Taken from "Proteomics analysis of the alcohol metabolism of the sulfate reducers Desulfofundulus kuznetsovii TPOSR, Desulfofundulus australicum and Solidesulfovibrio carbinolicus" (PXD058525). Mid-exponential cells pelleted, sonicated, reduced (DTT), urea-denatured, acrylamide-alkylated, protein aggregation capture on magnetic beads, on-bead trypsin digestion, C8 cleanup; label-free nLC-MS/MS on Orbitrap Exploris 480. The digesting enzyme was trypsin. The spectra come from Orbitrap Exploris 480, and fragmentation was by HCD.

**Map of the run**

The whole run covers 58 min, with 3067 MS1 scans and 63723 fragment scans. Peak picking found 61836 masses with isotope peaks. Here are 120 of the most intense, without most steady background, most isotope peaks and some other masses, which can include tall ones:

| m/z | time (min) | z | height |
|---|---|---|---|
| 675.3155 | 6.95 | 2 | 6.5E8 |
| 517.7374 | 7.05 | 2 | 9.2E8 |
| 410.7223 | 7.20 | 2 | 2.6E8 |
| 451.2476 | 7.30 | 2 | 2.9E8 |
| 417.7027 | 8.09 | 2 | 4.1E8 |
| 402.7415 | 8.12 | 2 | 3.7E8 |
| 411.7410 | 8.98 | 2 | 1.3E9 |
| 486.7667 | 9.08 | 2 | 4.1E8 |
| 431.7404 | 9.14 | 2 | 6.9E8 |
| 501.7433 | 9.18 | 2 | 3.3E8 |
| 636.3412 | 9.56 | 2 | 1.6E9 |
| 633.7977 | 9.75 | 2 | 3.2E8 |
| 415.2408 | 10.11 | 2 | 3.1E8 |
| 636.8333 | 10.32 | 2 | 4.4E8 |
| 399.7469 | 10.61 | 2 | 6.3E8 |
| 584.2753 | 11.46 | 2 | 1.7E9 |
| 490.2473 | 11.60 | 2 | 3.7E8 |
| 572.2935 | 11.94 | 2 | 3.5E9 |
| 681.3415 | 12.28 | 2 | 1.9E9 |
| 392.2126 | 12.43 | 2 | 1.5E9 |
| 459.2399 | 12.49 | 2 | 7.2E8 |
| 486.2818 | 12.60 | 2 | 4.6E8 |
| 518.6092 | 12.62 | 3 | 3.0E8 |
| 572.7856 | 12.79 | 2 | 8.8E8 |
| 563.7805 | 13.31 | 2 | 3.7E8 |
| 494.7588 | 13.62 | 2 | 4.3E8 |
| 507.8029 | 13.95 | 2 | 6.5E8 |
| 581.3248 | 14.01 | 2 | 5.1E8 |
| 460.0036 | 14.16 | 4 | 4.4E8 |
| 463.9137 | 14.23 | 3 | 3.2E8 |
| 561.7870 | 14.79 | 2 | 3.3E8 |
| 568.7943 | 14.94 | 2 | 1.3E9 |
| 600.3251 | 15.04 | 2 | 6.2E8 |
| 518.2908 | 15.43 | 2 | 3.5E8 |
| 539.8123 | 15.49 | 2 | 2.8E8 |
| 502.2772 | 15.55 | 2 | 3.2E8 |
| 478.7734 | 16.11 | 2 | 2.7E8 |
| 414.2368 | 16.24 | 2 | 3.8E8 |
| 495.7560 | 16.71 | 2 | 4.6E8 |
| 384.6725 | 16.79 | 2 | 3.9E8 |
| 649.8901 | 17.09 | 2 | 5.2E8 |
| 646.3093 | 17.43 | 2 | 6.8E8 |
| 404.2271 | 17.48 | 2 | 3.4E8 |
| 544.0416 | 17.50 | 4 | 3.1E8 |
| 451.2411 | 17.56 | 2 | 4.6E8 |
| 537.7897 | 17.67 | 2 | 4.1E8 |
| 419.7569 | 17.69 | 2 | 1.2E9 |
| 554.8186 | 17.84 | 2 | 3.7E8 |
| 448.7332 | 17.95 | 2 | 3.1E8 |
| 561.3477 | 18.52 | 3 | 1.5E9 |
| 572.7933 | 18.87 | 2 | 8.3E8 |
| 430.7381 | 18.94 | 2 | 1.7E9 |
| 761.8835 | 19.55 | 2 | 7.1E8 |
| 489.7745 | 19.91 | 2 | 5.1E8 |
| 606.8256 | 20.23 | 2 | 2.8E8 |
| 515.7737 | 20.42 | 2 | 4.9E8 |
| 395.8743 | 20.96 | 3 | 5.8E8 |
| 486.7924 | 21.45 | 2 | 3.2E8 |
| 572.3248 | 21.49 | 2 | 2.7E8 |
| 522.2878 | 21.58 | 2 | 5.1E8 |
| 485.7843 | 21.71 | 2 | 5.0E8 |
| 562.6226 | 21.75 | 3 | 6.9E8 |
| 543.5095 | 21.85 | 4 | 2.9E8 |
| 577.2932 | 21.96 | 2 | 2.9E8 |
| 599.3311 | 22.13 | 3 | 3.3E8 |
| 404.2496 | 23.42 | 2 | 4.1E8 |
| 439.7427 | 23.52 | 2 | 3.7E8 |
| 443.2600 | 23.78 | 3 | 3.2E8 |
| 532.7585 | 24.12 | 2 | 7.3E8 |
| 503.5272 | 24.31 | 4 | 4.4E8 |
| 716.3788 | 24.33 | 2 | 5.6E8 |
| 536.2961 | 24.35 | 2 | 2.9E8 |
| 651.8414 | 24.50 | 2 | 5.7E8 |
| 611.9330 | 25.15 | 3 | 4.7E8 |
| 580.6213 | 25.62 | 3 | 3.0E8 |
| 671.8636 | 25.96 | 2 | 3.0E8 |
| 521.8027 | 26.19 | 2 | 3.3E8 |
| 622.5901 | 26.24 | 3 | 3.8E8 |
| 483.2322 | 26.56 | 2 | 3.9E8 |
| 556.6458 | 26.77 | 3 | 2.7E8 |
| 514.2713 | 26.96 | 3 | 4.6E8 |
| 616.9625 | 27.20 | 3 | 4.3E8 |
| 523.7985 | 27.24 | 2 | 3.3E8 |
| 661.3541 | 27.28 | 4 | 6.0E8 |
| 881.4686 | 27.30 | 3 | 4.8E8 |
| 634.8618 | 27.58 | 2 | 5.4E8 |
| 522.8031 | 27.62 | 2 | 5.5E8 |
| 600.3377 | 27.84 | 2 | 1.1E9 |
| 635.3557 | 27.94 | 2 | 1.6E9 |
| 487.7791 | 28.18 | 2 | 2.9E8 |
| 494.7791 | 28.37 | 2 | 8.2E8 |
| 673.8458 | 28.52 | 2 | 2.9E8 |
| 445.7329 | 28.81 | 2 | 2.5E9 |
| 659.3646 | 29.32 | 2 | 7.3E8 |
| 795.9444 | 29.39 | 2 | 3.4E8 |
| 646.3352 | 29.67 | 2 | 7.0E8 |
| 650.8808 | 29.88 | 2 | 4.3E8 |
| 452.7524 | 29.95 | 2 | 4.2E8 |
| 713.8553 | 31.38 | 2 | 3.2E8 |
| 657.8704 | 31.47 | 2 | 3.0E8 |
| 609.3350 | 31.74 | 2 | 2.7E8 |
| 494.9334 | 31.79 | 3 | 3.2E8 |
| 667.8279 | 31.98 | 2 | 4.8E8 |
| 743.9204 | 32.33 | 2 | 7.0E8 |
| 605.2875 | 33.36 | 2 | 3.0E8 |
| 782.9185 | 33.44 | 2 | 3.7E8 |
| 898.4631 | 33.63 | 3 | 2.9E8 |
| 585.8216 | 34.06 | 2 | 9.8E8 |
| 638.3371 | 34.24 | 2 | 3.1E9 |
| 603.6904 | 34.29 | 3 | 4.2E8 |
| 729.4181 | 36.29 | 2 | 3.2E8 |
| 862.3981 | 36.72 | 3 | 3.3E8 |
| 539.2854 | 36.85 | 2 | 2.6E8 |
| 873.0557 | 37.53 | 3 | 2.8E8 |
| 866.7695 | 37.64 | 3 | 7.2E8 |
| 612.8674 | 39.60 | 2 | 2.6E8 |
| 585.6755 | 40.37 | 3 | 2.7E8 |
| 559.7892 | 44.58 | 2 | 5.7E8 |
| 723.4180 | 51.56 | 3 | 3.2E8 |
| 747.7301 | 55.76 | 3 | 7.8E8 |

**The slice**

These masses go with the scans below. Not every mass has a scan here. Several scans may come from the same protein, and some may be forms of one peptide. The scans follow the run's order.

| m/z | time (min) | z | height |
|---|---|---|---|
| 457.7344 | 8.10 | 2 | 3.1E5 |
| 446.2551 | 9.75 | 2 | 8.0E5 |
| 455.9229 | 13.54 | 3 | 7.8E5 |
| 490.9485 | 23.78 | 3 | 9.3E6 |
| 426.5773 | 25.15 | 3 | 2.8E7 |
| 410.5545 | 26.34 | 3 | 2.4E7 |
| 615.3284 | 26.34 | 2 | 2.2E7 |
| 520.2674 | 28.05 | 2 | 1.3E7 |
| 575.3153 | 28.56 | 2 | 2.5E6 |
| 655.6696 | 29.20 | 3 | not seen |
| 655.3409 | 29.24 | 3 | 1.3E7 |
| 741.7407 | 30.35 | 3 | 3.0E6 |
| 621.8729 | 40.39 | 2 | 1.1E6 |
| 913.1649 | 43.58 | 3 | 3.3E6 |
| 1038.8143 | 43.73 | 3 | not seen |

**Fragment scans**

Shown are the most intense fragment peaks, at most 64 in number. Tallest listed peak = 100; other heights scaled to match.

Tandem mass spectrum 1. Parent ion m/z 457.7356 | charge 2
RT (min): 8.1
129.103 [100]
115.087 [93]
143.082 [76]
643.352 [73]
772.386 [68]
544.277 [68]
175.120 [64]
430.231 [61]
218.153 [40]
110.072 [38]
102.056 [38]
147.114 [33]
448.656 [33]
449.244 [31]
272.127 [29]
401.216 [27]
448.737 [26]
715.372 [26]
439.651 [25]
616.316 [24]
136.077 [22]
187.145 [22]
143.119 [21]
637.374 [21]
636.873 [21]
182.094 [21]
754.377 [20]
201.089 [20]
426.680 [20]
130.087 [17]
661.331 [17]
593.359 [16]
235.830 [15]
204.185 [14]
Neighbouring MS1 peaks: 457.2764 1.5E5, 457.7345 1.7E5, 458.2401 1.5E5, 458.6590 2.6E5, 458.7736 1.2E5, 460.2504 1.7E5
Likeliest peptide: AAEVNPDAK
Est. probability: 99%
Other possibilities: none in contention
Source protein: Acyl carrier protein (acpP, A0A4P6HI70, Solidesulfovibrio carbinolicus)
Peaks accounted for: y1 (147.114); y2 (218.153); y4 (430.231); y5 (544.277); y6 (643.352); y7 (772.386); b2 (143.082); b3 (272.127); y1-H2O (129.103); y1-NH3 (130.087); y7-H2O (754.377); a2 (115.087); prec-H2O(2+) (448.737); AE internal (201.089); imm. E (102.056)

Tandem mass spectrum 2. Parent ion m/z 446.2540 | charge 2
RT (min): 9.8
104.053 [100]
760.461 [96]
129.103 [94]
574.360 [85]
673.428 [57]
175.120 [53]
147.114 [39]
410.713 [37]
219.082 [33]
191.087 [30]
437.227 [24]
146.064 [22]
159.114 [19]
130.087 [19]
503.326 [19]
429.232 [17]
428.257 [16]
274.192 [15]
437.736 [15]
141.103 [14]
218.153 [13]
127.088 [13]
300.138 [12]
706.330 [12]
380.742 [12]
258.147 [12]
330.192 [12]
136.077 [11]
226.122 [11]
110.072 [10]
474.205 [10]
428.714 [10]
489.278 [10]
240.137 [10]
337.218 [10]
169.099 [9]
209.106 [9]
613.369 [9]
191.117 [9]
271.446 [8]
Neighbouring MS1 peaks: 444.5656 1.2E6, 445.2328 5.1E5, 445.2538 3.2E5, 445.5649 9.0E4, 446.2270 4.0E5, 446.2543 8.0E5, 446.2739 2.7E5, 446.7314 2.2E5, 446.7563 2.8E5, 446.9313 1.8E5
Likeliest peptide: MSVAEKVK
Est. probability: 99%
Other possibilities: none in contention
Source protein: Acyl carrier protein (acpP, A0A4P6HI70, Solidesulfovibrio carbinolicus)
Peaks accounted for: y1 (147.114); y4 (503.326); y5 (574.360); y6 (673.428); y6(2+) (337.218); y7 (760.461); b2 (219.082); y1-H2O (129.103); y1-NH3 (130.087); b3-H2O (300.138); a2 (191.087); EK-H2O internal (240.137); EK internal (258.147); imm. M (104.053)

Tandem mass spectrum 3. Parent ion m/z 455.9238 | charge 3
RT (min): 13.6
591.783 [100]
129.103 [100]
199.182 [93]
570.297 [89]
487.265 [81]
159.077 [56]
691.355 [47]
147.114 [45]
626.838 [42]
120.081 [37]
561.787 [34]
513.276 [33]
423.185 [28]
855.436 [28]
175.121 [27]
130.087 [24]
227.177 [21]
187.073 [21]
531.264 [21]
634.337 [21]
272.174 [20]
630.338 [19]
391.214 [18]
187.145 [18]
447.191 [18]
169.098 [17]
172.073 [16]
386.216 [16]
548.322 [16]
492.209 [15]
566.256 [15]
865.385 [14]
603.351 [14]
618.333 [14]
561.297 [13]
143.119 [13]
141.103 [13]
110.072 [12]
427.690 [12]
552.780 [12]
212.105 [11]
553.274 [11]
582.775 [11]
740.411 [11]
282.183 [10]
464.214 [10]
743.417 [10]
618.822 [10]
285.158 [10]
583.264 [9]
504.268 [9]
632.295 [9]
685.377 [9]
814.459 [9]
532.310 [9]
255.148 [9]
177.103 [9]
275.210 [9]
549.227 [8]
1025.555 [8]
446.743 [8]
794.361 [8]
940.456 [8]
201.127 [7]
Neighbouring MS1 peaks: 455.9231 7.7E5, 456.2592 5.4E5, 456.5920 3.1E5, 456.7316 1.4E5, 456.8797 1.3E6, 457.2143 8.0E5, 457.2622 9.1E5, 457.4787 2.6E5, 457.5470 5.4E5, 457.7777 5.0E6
Likeliest peptide: LLNGLDHAEGAKK
Est. probability: 99%
Other possibilities: none in contention
Source protein: DUF4239 domain-containing protein (C3Y92_17850, A0A4P6I4S1, Solidesulfovibrio carbinolicus)
Peaks accounted for: y1 (147.114); y2 (275.210); y5 (532.310); y6 (603.351); y7 (740.411); y8 (855.436); y10(2+) (513.276); y11(2+) (570.297); y12(2+) (626.838); b2 (227.177); y1-H2O (129.103); y1-NH3 (130.087); y10-H2O(2+) (504.268); y11-H2O(2+) (561.297); y11-NH3(2+) (561.787); a2 (199.182); LNG internal (285.158); imm. H (110.072)

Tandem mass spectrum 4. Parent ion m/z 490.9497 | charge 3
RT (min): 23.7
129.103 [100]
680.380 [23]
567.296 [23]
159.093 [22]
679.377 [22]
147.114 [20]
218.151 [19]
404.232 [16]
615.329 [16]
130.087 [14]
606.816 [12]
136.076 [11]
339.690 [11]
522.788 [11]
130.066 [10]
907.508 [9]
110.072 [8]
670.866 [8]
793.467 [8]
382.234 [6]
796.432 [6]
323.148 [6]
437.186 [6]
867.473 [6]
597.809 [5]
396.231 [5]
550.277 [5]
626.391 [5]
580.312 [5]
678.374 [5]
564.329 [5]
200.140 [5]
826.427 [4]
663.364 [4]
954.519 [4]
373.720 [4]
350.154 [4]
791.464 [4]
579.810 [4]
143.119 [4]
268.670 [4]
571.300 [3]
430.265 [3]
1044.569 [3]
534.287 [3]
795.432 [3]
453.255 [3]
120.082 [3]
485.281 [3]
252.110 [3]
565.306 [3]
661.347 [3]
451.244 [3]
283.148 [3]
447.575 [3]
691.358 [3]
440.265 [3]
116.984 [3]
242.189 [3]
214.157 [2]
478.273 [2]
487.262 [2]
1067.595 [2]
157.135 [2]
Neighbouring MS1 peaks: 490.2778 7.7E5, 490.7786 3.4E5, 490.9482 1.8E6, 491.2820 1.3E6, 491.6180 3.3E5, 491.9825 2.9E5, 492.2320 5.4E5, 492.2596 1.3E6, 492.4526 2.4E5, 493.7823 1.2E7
Likeliest peptide: LKANHNLLYWAK
Est. probability: 99%
Other possibilities: none in contention
Source protein: CBS domain-containing protein (C3Y92_01935, A0A4P6HHV2, Solidesulfovibrio carbinolicus)
Peaks accounted for: y1 (147.114); y2 (218.151); y3 (404.232); y4 (567.296); y5 (680.380); y6 (793.467); y7 (907.508); y8 (1044.569); y8(2+) (522.788); y9(2+) (579.810); y10(2+) (615.329); y11(2+) (679.377); y11(3+) (453.255); b2 (242.189); b5 (564.329); b6 (678.374); b6(2+) (339.690); b7 (791.464); b7(2+) (396.231); y1-H2O (129.103); y1-NH3 (130.087); y2-H2O (200.140); y9-NH3(2+) (571.300); y10-NH3(2+) (606.816); y11-NH3(2+) (670.866); b6-NH3 (661.347); NH internal (252.110); ANH internal (323.148); YW internal (350.154); KANH internal (451.244); imm. H (110.072); imm. Y (136.076); imm. W (159.093); y9(2+)+i (580.312)

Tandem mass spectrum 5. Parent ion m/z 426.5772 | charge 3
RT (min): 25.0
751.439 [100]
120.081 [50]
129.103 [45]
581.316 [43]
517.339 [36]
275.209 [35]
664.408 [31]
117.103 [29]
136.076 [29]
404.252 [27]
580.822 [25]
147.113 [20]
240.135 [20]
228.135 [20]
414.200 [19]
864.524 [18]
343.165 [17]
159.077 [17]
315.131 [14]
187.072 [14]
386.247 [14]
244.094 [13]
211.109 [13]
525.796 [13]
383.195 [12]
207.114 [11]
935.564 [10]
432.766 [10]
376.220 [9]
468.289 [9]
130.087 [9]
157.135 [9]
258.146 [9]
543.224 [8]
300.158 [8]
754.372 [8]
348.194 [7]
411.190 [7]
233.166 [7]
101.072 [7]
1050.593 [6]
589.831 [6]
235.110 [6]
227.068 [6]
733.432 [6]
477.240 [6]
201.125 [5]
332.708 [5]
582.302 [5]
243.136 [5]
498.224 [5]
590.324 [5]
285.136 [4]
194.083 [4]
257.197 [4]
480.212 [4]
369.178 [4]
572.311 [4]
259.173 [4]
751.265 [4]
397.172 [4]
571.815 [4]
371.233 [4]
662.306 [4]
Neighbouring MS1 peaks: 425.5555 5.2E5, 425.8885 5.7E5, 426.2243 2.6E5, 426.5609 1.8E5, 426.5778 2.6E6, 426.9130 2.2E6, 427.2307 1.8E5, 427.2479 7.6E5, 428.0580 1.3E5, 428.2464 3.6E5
Likeliest peptide: VQDAISFIEKK
Est. probability: 99%
Other possibilities: none in contention
Source protein: Acyl carrier protein (acpP, A0A4P6HI70, Solidesulfovibrio carbinolicus)
Peaks accounted for: y1 (147.113); y2 (275.209); y3 (404.252); y4 (517.339); y4(2+) (259.173); y5 (664.408); y5(2+) (332.708); y6 (751.439); y6(2+) (376.220); y7 (864.524); y7(2+) (432.766); y8 (935.564); y8(2+) (468.289); y9 (1050.593); y9(2+) (525.796); y10(2+) (589.831); b2 (228.135); b3 (343.165); b4 (414.200); y1-H2O (129.103); y1-NH3 (130.087); y2-H2O (257.197); y3-H2O (386.247); y6-H2O (733.432); y10-H2O(2+) (580.822); y10-NH3(2+) (581.316); b2-NH3 (211.109); b4-NH3 (397.172); DA-CO internal (159.077); DA internal (187.072); IS internal (201.125); SF-CO internal (207.114); SF internal (235.110); EK-H2O internal (240.135); IE internal (243.136); QD internal (244.094); EK internal (258.146); DAI internal (300.158); QDA internal (315.131); ISF internal (348.194); IEK internal (371.233); SFIE internal (477.240); imm. Q (101.072); imm. F (120.081)

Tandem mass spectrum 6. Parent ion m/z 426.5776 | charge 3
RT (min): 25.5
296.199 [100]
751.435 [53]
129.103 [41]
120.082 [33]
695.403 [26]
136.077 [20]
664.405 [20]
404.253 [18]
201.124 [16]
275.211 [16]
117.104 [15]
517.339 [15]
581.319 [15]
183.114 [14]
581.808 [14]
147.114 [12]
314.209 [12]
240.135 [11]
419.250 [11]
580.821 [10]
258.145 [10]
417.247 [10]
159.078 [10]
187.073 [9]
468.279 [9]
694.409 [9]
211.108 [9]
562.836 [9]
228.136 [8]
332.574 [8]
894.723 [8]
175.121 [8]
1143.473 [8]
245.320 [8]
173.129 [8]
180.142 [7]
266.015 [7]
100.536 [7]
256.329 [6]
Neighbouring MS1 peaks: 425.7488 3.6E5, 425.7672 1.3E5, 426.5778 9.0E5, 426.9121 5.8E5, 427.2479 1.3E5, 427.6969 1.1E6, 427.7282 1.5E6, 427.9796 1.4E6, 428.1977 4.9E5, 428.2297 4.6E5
The same precursor as scan 5. The peaks in common include that scan's b2, y1, y2, y3, y4, y5, y6 and y8(2+).
Likeliest peptide: VQDAISFIEKK
Est. probability: 99%
Other possibilities: none in contention
Source protein: Acyl carrier protein (acpP, A0A4P6HI70, Solidesulfovibrio carbinolicus)
Peaks accounted for: y1 (147.114); y2 (275.211); y3 (404.253); y4 (517.339); y5 (664.405); y6 (751.435); y8(2+) (468.279); b2 (228.136); y1-H2O (129.103); y10-H2O(2+) (580.821); y10-NH3(2+) (581.319); b2-NH3 (211.108); imm. F (120.082)

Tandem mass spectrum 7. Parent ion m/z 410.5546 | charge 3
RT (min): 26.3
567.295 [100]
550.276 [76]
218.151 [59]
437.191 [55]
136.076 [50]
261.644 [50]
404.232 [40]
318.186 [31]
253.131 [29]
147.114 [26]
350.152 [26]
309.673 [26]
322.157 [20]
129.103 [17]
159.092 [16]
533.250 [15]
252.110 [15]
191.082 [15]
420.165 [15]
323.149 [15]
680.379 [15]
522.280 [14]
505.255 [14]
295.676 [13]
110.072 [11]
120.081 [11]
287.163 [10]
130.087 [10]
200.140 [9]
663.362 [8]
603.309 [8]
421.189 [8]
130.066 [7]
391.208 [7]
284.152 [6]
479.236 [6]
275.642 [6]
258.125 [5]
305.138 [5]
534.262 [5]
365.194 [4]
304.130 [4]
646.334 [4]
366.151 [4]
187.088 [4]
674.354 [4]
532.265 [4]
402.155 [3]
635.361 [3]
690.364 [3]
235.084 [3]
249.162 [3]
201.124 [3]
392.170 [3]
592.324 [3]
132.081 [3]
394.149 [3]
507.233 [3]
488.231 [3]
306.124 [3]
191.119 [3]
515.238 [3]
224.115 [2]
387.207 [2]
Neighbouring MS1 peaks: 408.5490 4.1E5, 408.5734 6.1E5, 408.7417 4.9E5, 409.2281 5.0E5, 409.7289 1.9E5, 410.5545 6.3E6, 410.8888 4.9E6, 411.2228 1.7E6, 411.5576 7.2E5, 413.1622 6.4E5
Against scan 4, the neutral mass is about 241.19 Da lighter. The peaks in common include scan 4's y1, y2, y3, y4 and y5. Moved by the same mass, divided by the ion's charge: scan 4's b5 to 323.149 (b3 here), b6 to 437.191 (b4 here), b7 to 550.276 (b5 here), b7(2+) to 275.642 (b5(2+) here).
Likeliest peptide: ANHNLLYWAK
Est. probability: 99%
Other possibilities: none in contention
Source protein: CBS domain-containing protein (C3Y92_01935, A0A4P6HHV2, Solidesulfovibrio carbinolicus)
Peaks accounted for: y1 (147.114); y2 (218.151); y3 (404.232); y4 (567.295); y4(2+) (284.152); y5 (680.379); b3 (323.149); b4 (437.191); b5 (550.276); b5(2+) (275.642); b6 (663.362); y1-H2O (129.103); y1-NH3 (130.087); y2-H2O (200.140); y2-NH3 (201.124); y3-NH3 (387.207); b3-H2O (305.138); b3-NH3 (306.124); b4-NH3 (420.165); b5-H2O (532.265); b5-NH3 (533.250); b6-NH3 (646.334); a5 (522.280); a6 (635.361); NH-CO internal (224.115); NH internal (252.110); WA internal (258.125); YW-CO internal (322.157); YW internal (350.152); HNL internal (365.194); NHN internal (366.151); YWA internal (421.189); NHNL internal (479.236); imm. H (110.072); imm. Y (136.076); imm. W (159.092)

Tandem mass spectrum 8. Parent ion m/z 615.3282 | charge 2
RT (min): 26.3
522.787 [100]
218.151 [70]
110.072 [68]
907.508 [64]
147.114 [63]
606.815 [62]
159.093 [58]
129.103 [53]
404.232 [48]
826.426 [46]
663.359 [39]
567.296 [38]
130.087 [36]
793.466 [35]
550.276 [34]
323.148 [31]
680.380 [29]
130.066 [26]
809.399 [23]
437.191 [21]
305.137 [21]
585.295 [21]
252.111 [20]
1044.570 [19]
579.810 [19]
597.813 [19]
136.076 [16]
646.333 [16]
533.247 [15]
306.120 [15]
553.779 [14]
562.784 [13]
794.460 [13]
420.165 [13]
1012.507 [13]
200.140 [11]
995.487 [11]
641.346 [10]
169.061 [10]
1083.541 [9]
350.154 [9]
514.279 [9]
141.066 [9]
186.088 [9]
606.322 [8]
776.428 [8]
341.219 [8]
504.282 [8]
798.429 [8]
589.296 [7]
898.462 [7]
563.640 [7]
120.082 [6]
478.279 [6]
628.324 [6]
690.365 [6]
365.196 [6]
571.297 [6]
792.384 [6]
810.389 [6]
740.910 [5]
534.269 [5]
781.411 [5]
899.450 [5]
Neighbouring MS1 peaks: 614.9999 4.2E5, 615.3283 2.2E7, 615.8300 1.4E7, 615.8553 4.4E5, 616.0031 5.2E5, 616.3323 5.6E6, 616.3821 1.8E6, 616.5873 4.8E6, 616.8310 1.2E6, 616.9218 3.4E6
The same neutral mass as scan 7, at another charge and at about the same time. Recurring here: that scan's b4, b5, b6, y1, y2, y3, y4 and y5.
Likeliest peptide: ANHNLLYWAK
Est. probability: 99%
Other possibilities: none in contention
Source protein: CBS domain-containing protein (C3Y92_01935, A0A4P6HHV2, Solidesulfovibrio carbinolicus)
Peaks accounted for: y1 (147.114); y2 (218.151); y3 (404.232); y4 (567.296); y5 (680.380); y6 (793.466); y7 (907.508); y8 (1044.570); y8(2+) (522.787); y9(2+) (579.810); b2 (186.088); b3 (323.148); b4 (437.191); b5 (550.276); b6 (663.359); b7 (826.426); b8 (1012.507); b9 (1083.541); y1-H2O (129.103); y1-NH3 (130.087); y2-H2O (200.140); y8-NH3(2+) (514.279); y9-NH3(2+) (571.297); b2-NH3 (169.061); b3-H2O (305.137); b3-NH3 (306.120); b4-NH3 (420.165); b5-NH3 (533.247); b6-NH3 (646.333); b7-NH3 (809.399); b8-NH3 (995.487); a7 (798.429); prec-H2O(2+) (606.322); prec-NH3(2+) (606.815); NH internal (252.111); NLL internal (341.219); YW internal (350.154); HNL internal (365.196); HNLL internal (478.279); NLLY internal (504.282); imm. H (110.072); imm. Y (136.076); imm. W (159.093)

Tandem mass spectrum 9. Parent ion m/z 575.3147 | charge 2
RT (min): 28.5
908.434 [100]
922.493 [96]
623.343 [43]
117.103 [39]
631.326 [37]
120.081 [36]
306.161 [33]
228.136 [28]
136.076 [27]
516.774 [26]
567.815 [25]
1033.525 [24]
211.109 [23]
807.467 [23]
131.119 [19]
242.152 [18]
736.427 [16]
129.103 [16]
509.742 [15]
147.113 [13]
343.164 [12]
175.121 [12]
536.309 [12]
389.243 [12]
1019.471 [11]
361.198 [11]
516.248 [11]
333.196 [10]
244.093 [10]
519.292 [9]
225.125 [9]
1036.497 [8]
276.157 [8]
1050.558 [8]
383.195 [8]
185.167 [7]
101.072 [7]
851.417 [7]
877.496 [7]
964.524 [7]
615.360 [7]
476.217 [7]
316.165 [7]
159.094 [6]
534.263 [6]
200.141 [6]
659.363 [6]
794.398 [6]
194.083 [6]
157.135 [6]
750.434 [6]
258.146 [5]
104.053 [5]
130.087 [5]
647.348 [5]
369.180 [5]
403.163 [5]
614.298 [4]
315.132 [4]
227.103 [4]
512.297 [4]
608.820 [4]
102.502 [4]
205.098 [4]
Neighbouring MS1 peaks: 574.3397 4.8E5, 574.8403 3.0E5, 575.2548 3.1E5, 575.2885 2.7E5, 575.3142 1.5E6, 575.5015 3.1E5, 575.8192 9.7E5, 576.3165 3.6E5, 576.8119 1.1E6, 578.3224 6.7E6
Compared with scan 5, this peptide measures about 128.09 Da lighter. Shared peaks include that scan's b2, b3 and y1. Shifted by that mass: scan 5's y3 to 276.157 (y2 here), y4 to 389.243 (y3 here), y5 to 536.309 (y4 here), y6 to 623.343 (y5 here), y7 to 736.427 (y6 here).
Likeliest peptide: VQDAISFIEK
Est. probability: 99%
Other possibilities: none in contention
Source protein: Acyl carrier protein (acpP, A0A4P6HI70, Solidesulfovibrio carbinolicus)
Peaks accounted for: y1 (147.113); y2 (276.157); y3 (389.243); y4 (536.309); y5 (623.343); y6 (736.427); y7 (807.467); y8 (922.493); y9 (1050.558); b2 (228.136); b3 (343.164); y1-H2O (129.103); y1-NH3 (130.087); y2-H2O (258.146); y9-NH3 (1033.525); y9-H2O(2+) (516.774); b2-NH3 (211.109); a2 (200.141); QD internal (244.093); QDA internal (315.132); imm. Q (101.072); imm. F (120.081)

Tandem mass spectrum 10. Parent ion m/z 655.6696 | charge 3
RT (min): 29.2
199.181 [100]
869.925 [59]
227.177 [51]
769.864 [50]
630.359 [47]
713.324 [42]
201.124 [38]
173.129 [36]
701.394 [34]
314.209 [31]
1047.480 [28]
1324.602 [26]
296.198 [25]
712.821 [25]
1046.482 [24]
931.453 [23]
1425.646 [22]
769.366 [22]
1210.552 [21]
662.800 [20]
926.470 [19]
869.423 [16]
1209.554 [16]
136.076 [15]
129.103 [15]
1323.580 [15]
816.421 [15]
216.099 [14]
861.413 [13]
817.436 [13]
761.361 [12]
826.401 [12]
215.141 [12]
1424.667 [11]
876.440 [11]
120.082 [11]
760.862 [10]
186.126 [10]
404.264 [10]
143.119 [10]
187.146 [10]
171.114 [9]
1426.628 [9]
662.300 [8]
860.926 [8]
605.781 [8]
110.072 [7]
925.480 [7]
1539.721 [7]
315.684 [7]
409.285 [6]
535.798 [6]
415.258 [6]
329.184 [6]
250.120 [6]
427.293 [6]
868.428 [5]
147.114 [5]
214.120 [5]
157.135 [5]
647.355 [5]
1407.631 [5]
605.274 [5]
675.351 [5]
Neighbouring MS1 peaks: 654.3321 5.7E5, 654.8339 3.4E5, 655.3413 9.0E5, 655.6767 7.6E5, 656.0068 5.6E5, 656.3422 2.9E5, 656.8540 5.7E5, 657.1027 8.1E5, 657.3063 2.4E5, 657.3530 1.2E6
Likeliest peptide: ILSILTN[+0.9840]YDDDAPETRK
Est. probability: 55%
Other possibilities: something else (confidence 45%)
Source protein: CBS domain-containing protein (C3Y92_01935, A0A4P6HHV2, Solidesulfovibrio carbinolicus), if the peptide is right
Peaks accounted for: y1 (147.114); y3 (404.264); y5 (630.359); y5(2+) (315.684); y6 (701.394); y7 (816.421); y8 (931.453); y9 (1046.482); y10 (1209.554); y10(2+) (605.274); y11(2+) (662.800); y12 (1425.646); y12(2+) (713.324); y13(2+) (769.864); y14(2+) (826.401); y15(2+) (869.925); y16(2+) (926.470); b2 (227.177); b3 (314.209); b4 (427.293); y1-H2O (129.103); y12-H2O (1407.631); y13-H2O(2+) (760.862); y15-H2O(2+) (860.926); y15-NH3(2+) (861.413); b3-H2O (296.198); b4-H2O (409.285); a2 (199.181); LS-CO internal (173.129); LT-CO internal (187.146); LS internal (201.124); LT internal (215.141); SILT internal (415.258); imm. Y (136.076); y13-H2O(2+)+i (761.361); y9+i (1047.480); y10+i (1210.552)

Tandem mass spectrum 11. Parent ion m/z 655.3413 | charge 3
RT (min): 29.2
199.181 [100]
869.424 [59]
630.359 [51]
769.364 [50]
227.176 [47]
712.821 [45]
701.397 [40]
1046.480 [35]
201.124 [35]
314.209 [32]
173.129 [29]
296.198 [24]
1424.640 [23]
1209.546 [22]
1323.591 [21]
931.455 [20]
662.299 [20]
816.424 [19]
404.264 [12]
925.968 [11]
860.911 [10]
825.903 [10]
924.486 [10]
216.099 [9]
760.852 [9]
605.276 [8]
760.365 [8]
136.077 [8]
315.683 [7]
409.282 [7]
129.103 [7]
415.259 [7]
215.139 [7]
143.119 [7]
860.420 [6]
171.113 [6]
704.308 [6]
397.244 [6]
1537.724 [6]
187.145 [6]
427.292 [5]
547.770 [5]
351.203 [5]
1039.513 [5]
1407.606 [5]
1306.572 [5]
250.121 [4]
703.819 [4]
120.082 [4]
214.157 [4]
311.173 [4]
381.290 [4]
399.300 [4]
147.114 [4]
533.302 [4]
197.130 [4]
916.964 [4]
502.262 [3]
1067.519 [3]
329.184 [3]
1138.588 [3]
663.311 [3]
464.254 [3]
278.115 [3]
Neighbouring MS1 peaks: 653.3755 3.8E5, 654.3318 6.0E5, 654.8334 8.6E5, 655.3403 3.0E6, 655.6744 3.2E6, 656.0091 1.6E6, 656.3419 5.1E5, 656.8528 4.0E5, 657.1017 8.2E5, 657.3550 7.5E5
Likeliest peptide: ILSILTNYDDDAPETRK
Est. probability: 99%
Other possibilities: none in contention
Source protein: CBS domain-containing protein (C3Y92_01935, A0A4P6HHV2, Solidesulfovibrio carbinolicus)
Peaks accounted for: y1 (147.114); y3 (404.264); y4 (533.302); y5 (630.359); y5(2+) (315.683); y6 (701.397); y6(2+) (351.203); y7 (816.424); y8 (931.455); y9 (1046.480); y10 (1209.546); y10(2+) (605.276); y11 (1323.591); y11(2+) (662.299); y12 (1424.640); y12(2+) (712.821); y13 (1537.724); y13(2+) (769.364); y14(2+) (825.903); y15(2+) (869.424); y16(2+) (925.968); b2 (227.176); b3 (314.209); b4 (427.292); y1-H2O (129.103); y11-NH3 (1306.572); y12-NH3 (1407.606); y12-H2O(2+) (703.819); y12-NH3(2+) (704.308); y13-H2O(2+) (760.365); y13-NH3(2+) (760.852); y15-H2O(2+) (860.420); y15-NH3(2+) (860.911); y16-H2O(2+) (916.964); b3-H2O (296.198); b4-H2O (409.282); a2 (199.181); a4 (399.300); LS-CO internal (173.129); LT-CO internal (187.145); LT-H2O internal (197.130); LS internal (201.124); LT internal (215.139); TN internal (216.099); NY-CO internal (250.121); NY internal (278.115); LTN-H2O internal (311.173); LTN internal (329.184); SILT internal (415.259); imm. Y (136.077)

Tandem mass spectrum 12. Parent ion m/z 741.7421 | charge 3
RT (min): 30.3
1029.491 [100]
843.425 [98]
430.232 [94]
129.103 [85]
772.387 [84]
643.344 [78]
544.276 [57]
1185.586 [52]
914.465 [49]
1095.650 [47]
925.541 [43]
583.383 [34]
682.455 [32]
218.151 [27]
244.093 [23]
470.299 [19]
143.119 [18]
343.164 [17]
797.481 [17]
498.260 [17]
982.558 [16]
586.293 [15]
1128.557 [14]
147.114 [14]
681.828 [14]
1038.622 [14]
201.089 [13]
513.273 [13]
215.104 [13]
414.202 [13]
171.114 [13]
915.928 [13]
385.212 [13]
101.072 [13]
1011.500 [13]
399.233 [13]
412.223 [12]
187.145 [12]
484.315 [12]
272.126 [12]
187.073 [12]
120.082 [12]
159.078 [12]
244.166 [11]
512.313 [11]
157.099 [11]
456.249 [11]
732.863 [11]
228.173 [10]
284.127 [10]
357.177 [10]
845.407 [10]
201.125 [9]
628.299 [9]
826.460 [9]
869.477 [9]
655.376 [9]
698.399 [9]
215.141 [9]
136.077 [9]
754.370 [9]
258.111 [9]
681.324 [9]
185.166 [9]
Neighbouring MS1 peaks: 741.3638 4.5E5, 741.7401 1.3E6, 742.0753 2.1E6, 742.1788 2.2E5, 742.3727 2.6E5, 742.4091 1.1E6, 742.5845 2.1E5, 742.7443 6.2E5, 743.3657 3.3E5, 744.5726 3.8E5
Relative to scan 1, this peptide measures about 1308.75 Da heavier. Shared peaks include that scan's y1, y2, y4, y5, y6 and y7.
Likeliest peptide: VKEIIVDQLGVDAAEVNPDAK
Est. probability: 99%
Other possibilities: none in contention
Source protein: Acyl carrier protein (acpP, A0A4P6HI70, Solidesulfovibrio carbinolicus)
Peaks accounted for: y1 (147.114); y2 (218.151); y4 (430.232); y5 (544.276); y6 (643.344); y7 (772.387); y8 (843.425); y9 (914.465); y10 (1029.491); y11 (1128.557); y12 (1185.586); b2 (228.173); b4 (470.299); b5 (583.383); b6 (682.455); b7 (797.481); b8 (925.541); b9 (1038.622); b10 (1095.650); b12(2+) (655.376); y1-H2O (129.103); y2-NH3 (201.125); y4-H2O (412.223); y7-H2O (754.370); LG-CO internal (143.119); GV internal (157.099); DA-CO internal (159.078); LG internal (171.114); DA internal (187.073); AE internal (201.089); VD internal (215.104); DQ internal (244.093); DAA internal (258.111); GVD internal (272.126); PDA internal (284.127); VDQ internal (343.164); DQL internal (357.177); LGVD internal (385.212); DQLG internal (414.202); IVDQ internal (456.249); KEII internal (484.315); imm. Q (101.072)

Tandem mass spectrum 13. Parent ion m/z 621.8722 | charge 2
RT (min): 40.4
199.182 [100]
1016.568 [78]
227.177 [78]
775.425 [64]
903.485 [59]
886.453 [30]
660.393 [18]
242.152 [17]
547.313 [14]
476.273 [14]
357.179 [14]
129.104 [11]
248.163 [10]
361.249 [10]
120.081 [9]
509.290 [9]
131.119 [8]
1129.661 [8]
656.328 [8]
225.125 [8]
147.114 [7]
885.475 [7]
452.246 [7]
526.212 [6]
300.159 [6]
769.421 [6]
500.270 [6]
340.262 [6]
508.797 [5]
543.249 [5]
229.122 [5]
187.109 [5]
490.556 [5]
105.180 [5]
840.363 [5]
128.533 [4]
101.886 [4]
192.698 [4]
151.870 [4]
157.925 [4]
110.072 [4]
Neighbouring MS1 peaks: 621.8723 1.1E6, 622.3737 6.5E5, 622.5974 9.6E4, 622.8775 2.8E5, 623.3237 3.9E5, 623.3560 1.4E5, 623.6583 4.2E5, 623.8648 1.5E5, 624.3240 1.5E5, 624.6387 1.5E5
Likeliest peptide: LLLQDLADITK
Est. probability: 99%
Other possibilities: none in contention
Source protein: DUF4239 domain-containing protein (C3Y92_17850, A0A4P6I4S1, Solidesulfovibrio carbinolicus)
Peaks accounted for: y1 (147.114); y2 (248.163); y3 (361.249); y4 (476.273); y5 (547.313); y6 (660.393); y7 (775.425); y8 (903.485); y8(2+) (452.246); y9 (1016.568); y10 (1129.661); b2 (227.177); b3 (340.262); y1-H2O (129.104); y8-H2O (885.475); y8-NH3 (886.453); y9-NH3(2+) (500.270); a2 (199.182); DL internal (229.122); LQ internal (242.152); DLA internal (300.159); LQD internal (357.179)

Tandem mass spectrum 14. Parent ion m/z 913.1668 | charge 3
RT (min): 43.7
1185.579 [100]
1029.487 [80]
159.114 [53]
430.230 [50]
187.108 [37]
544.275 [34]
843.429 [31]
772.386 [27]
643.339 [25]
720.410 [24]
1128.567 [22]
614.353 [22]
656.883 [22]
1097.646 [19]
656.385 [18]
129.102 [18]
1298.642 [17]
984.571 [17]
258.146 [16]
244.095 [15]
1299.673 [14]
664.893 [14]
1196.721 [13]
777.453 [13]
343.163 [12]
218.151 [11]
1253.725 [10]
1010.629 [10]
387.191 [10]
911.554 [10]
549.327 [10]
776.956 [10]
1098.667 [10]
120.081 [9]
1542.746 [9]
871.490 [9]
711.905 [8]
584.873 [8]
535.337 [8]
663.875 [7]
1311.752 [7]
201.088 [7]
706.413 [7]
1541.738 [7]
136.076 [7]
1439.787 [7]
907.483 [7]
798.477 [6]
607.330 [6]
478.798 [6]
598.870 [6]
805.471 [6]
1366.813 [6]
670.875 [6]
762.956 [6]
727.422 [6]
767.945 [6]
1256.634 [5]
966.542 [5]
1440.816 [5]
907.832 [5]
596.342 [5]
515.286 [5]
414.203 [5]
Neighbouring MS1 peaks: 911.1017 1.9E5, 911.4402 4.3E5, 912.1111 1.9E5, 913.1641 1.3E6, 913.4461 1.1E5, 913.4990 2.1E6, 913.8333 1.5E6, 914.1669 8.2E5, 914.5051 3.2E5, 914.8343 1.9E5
Against scan 12, this peptide measures about 514.27 Da heavier. Recurring here: that scan's y4, y5, y6, y7, y8, y10, y11 and y12. Shifted by that mass: scan 12's b4 to 984.571 (b9 here), b5 to 1097.646 (b10 here), b6 to 1196.721 (b11 here), b7 to 1311.752 (b12 here), b8 to 1439.787 (b13 here).
Likeliest peptide: SVAEKVKEIIVDQLGVDAAEVNPDAK
Est. probability: 99%
Other possibilities: none in contention
Source protein: Acyl carrier protein (acpP, A0A4P6HI70, Solidesulfovibrio carbinolicus)
Peaks accounted for: y2 (218.151); y4 (430.230); y5 (544.275); y6 (643.339); y7 (772.386); y8 (843.429); y10 (1029.487); y11 (1128.567); y12 (1185.579); y13 (1298.642); y15 (1541.738); b2 (187.108); b3 (258.146); b4 (387.191); b5 (515.286); b6 (614.353); b8 (871.490); b9 (984.571); b10 (1097.646); b10(2+) (549.327); b11 (1196.721); b11(2+) (598.870); b12 (1311.752); b12(2+) (656.385); b13 (1439.787); b13(2+) (720.410); b14(2+) (776.956); b15(2+) (805.471); y1-H2O (129.102); b6-H2O (596.342); b13-NH3(2+) (711.905); b14-H2O(2+) (767.945); a2 (159.114); prec-NH3(3+) (907.483); AE internal (201.088); DQ internal (244.095); VDQ internal (343.163); DQLG internal (414.203); b12(2+)+i (656.883); b14(2+)+i (777.453); y15+i (1542.746)

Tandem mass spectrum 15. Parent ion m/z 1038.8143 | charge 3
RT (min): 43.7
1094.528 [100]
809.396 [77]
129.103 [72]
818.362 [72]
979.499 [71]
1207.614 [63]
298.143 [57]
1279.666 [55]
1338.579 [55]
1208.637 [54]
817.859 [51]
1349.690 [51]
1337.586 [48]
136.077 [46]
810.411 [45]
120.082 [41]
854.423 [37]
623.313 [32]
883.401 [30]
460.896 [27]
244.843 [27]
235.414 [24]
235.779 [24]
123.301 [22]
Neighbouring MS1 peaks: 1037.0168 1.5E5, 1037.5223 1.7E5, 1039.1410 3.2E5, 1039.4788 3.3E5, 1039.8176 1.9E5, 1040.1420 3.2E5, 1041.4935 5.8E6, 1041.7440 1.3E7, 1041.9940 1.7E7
Likeliest peptide: YDRPAMAQGEMSPEAMAAIDGLWNQAYK
Est. probability: 90%
Other possibilities: none in contention
Source protein: DUF4239 domain-containing protein (C3Y92_17850, A0A4P6I4S1, Solidesulfovibrio carbinolicus)
Peaks accounted for: y5 (623.313); y6 (809.396); y8 (979.499); y9 (1094.528); y10 (1207.614); y12 (1349.690); b15(2+) (817.859); y1-H2O (129.103); PEA internal (298.143); imm. Y (136.077); b15(2+)+i (818.362)

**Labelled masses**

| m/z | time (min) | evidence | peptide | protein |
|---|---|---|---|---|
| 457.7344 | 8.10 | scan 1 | AAEVNPDAK | acpP |
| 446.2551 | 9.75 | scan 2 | MSVAEKVK | acpP |
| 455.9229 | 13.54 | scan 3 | LLNGLDHAEGAKK | DUF4239 domain-containing protein (A0A4P6I4S1) |
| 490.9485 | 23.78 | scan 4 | LKANHNLLYWAK | CBS domain-containing protein (A0A4P6HHV2) |
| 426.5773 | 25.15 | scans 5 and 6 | VQDAISFIEKK | acpP |
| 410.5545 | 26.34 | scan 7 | ANHNLLYWAK | CBS domain-containing protein (A0A4P6HHV2) |
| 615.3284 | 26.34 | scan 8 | ANHNLLYWAK | CBS domain-containing protein (A0A4P6HHV2) |
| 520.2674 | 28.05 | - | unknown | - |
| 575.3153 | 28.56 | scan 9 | VQDAISFIEK | acpP |
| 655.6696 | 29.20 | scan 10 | ILSILTN[+0.9840]YDDDAPETRK (uncertain) | CBS domain-containing protein (A0A4P6HHV2), if the peptide is right |
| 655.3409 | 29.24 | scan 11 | ILSILTNYDDDAPETRK | CBS domain-containing protein (A0A4P6HHV2) |
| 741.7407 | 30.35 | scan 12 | VKEIIVDQLGVDAAEVNPDAK | acpP |
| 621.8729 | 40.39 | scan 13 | LLLQDLADITK | DUF4239 domain-containing protein (A0A4P6I4S1) |
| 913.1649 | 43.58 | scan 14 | SVAEKVKEIIVDQLGVDAAEVNPDAK | acpP |
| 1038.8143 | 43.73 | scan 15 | YDRPAMAQGEMSPEAMAAIDGLWNQAYK | DUF4239 domain-containing protein (A0A4P6I4S1) |

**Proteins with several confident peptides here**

- Scans 1, 2, 5, 6, 9, 12 and 14: 6 peptides of Acyl carrier protein (acpP, A0A4P6HI70, Solidesulfovibrio carbinolicus). These scans cover residues 1-27 and 65-75 of its 78 residues.
- Scans 3, 13 and 15: 3 peptides of DUF4239 domain-containing protein (C3Y92_17850, A0A4P6I4S1, Solidesulfovibrio carbinolicus). These scans cover residues 87-99, 111-138 and 152-162 of its 257 residues.
- Scans 4, 7, 8 and 11: 3 peptides of CBS domain-containing protein (C3Y92_01935, A0A4P6HHV2, Solidesulfovibrio carbinolicus). These scans cover residues 170-186 and 206-217 of its 220 residues. Scan 10 may belong here too.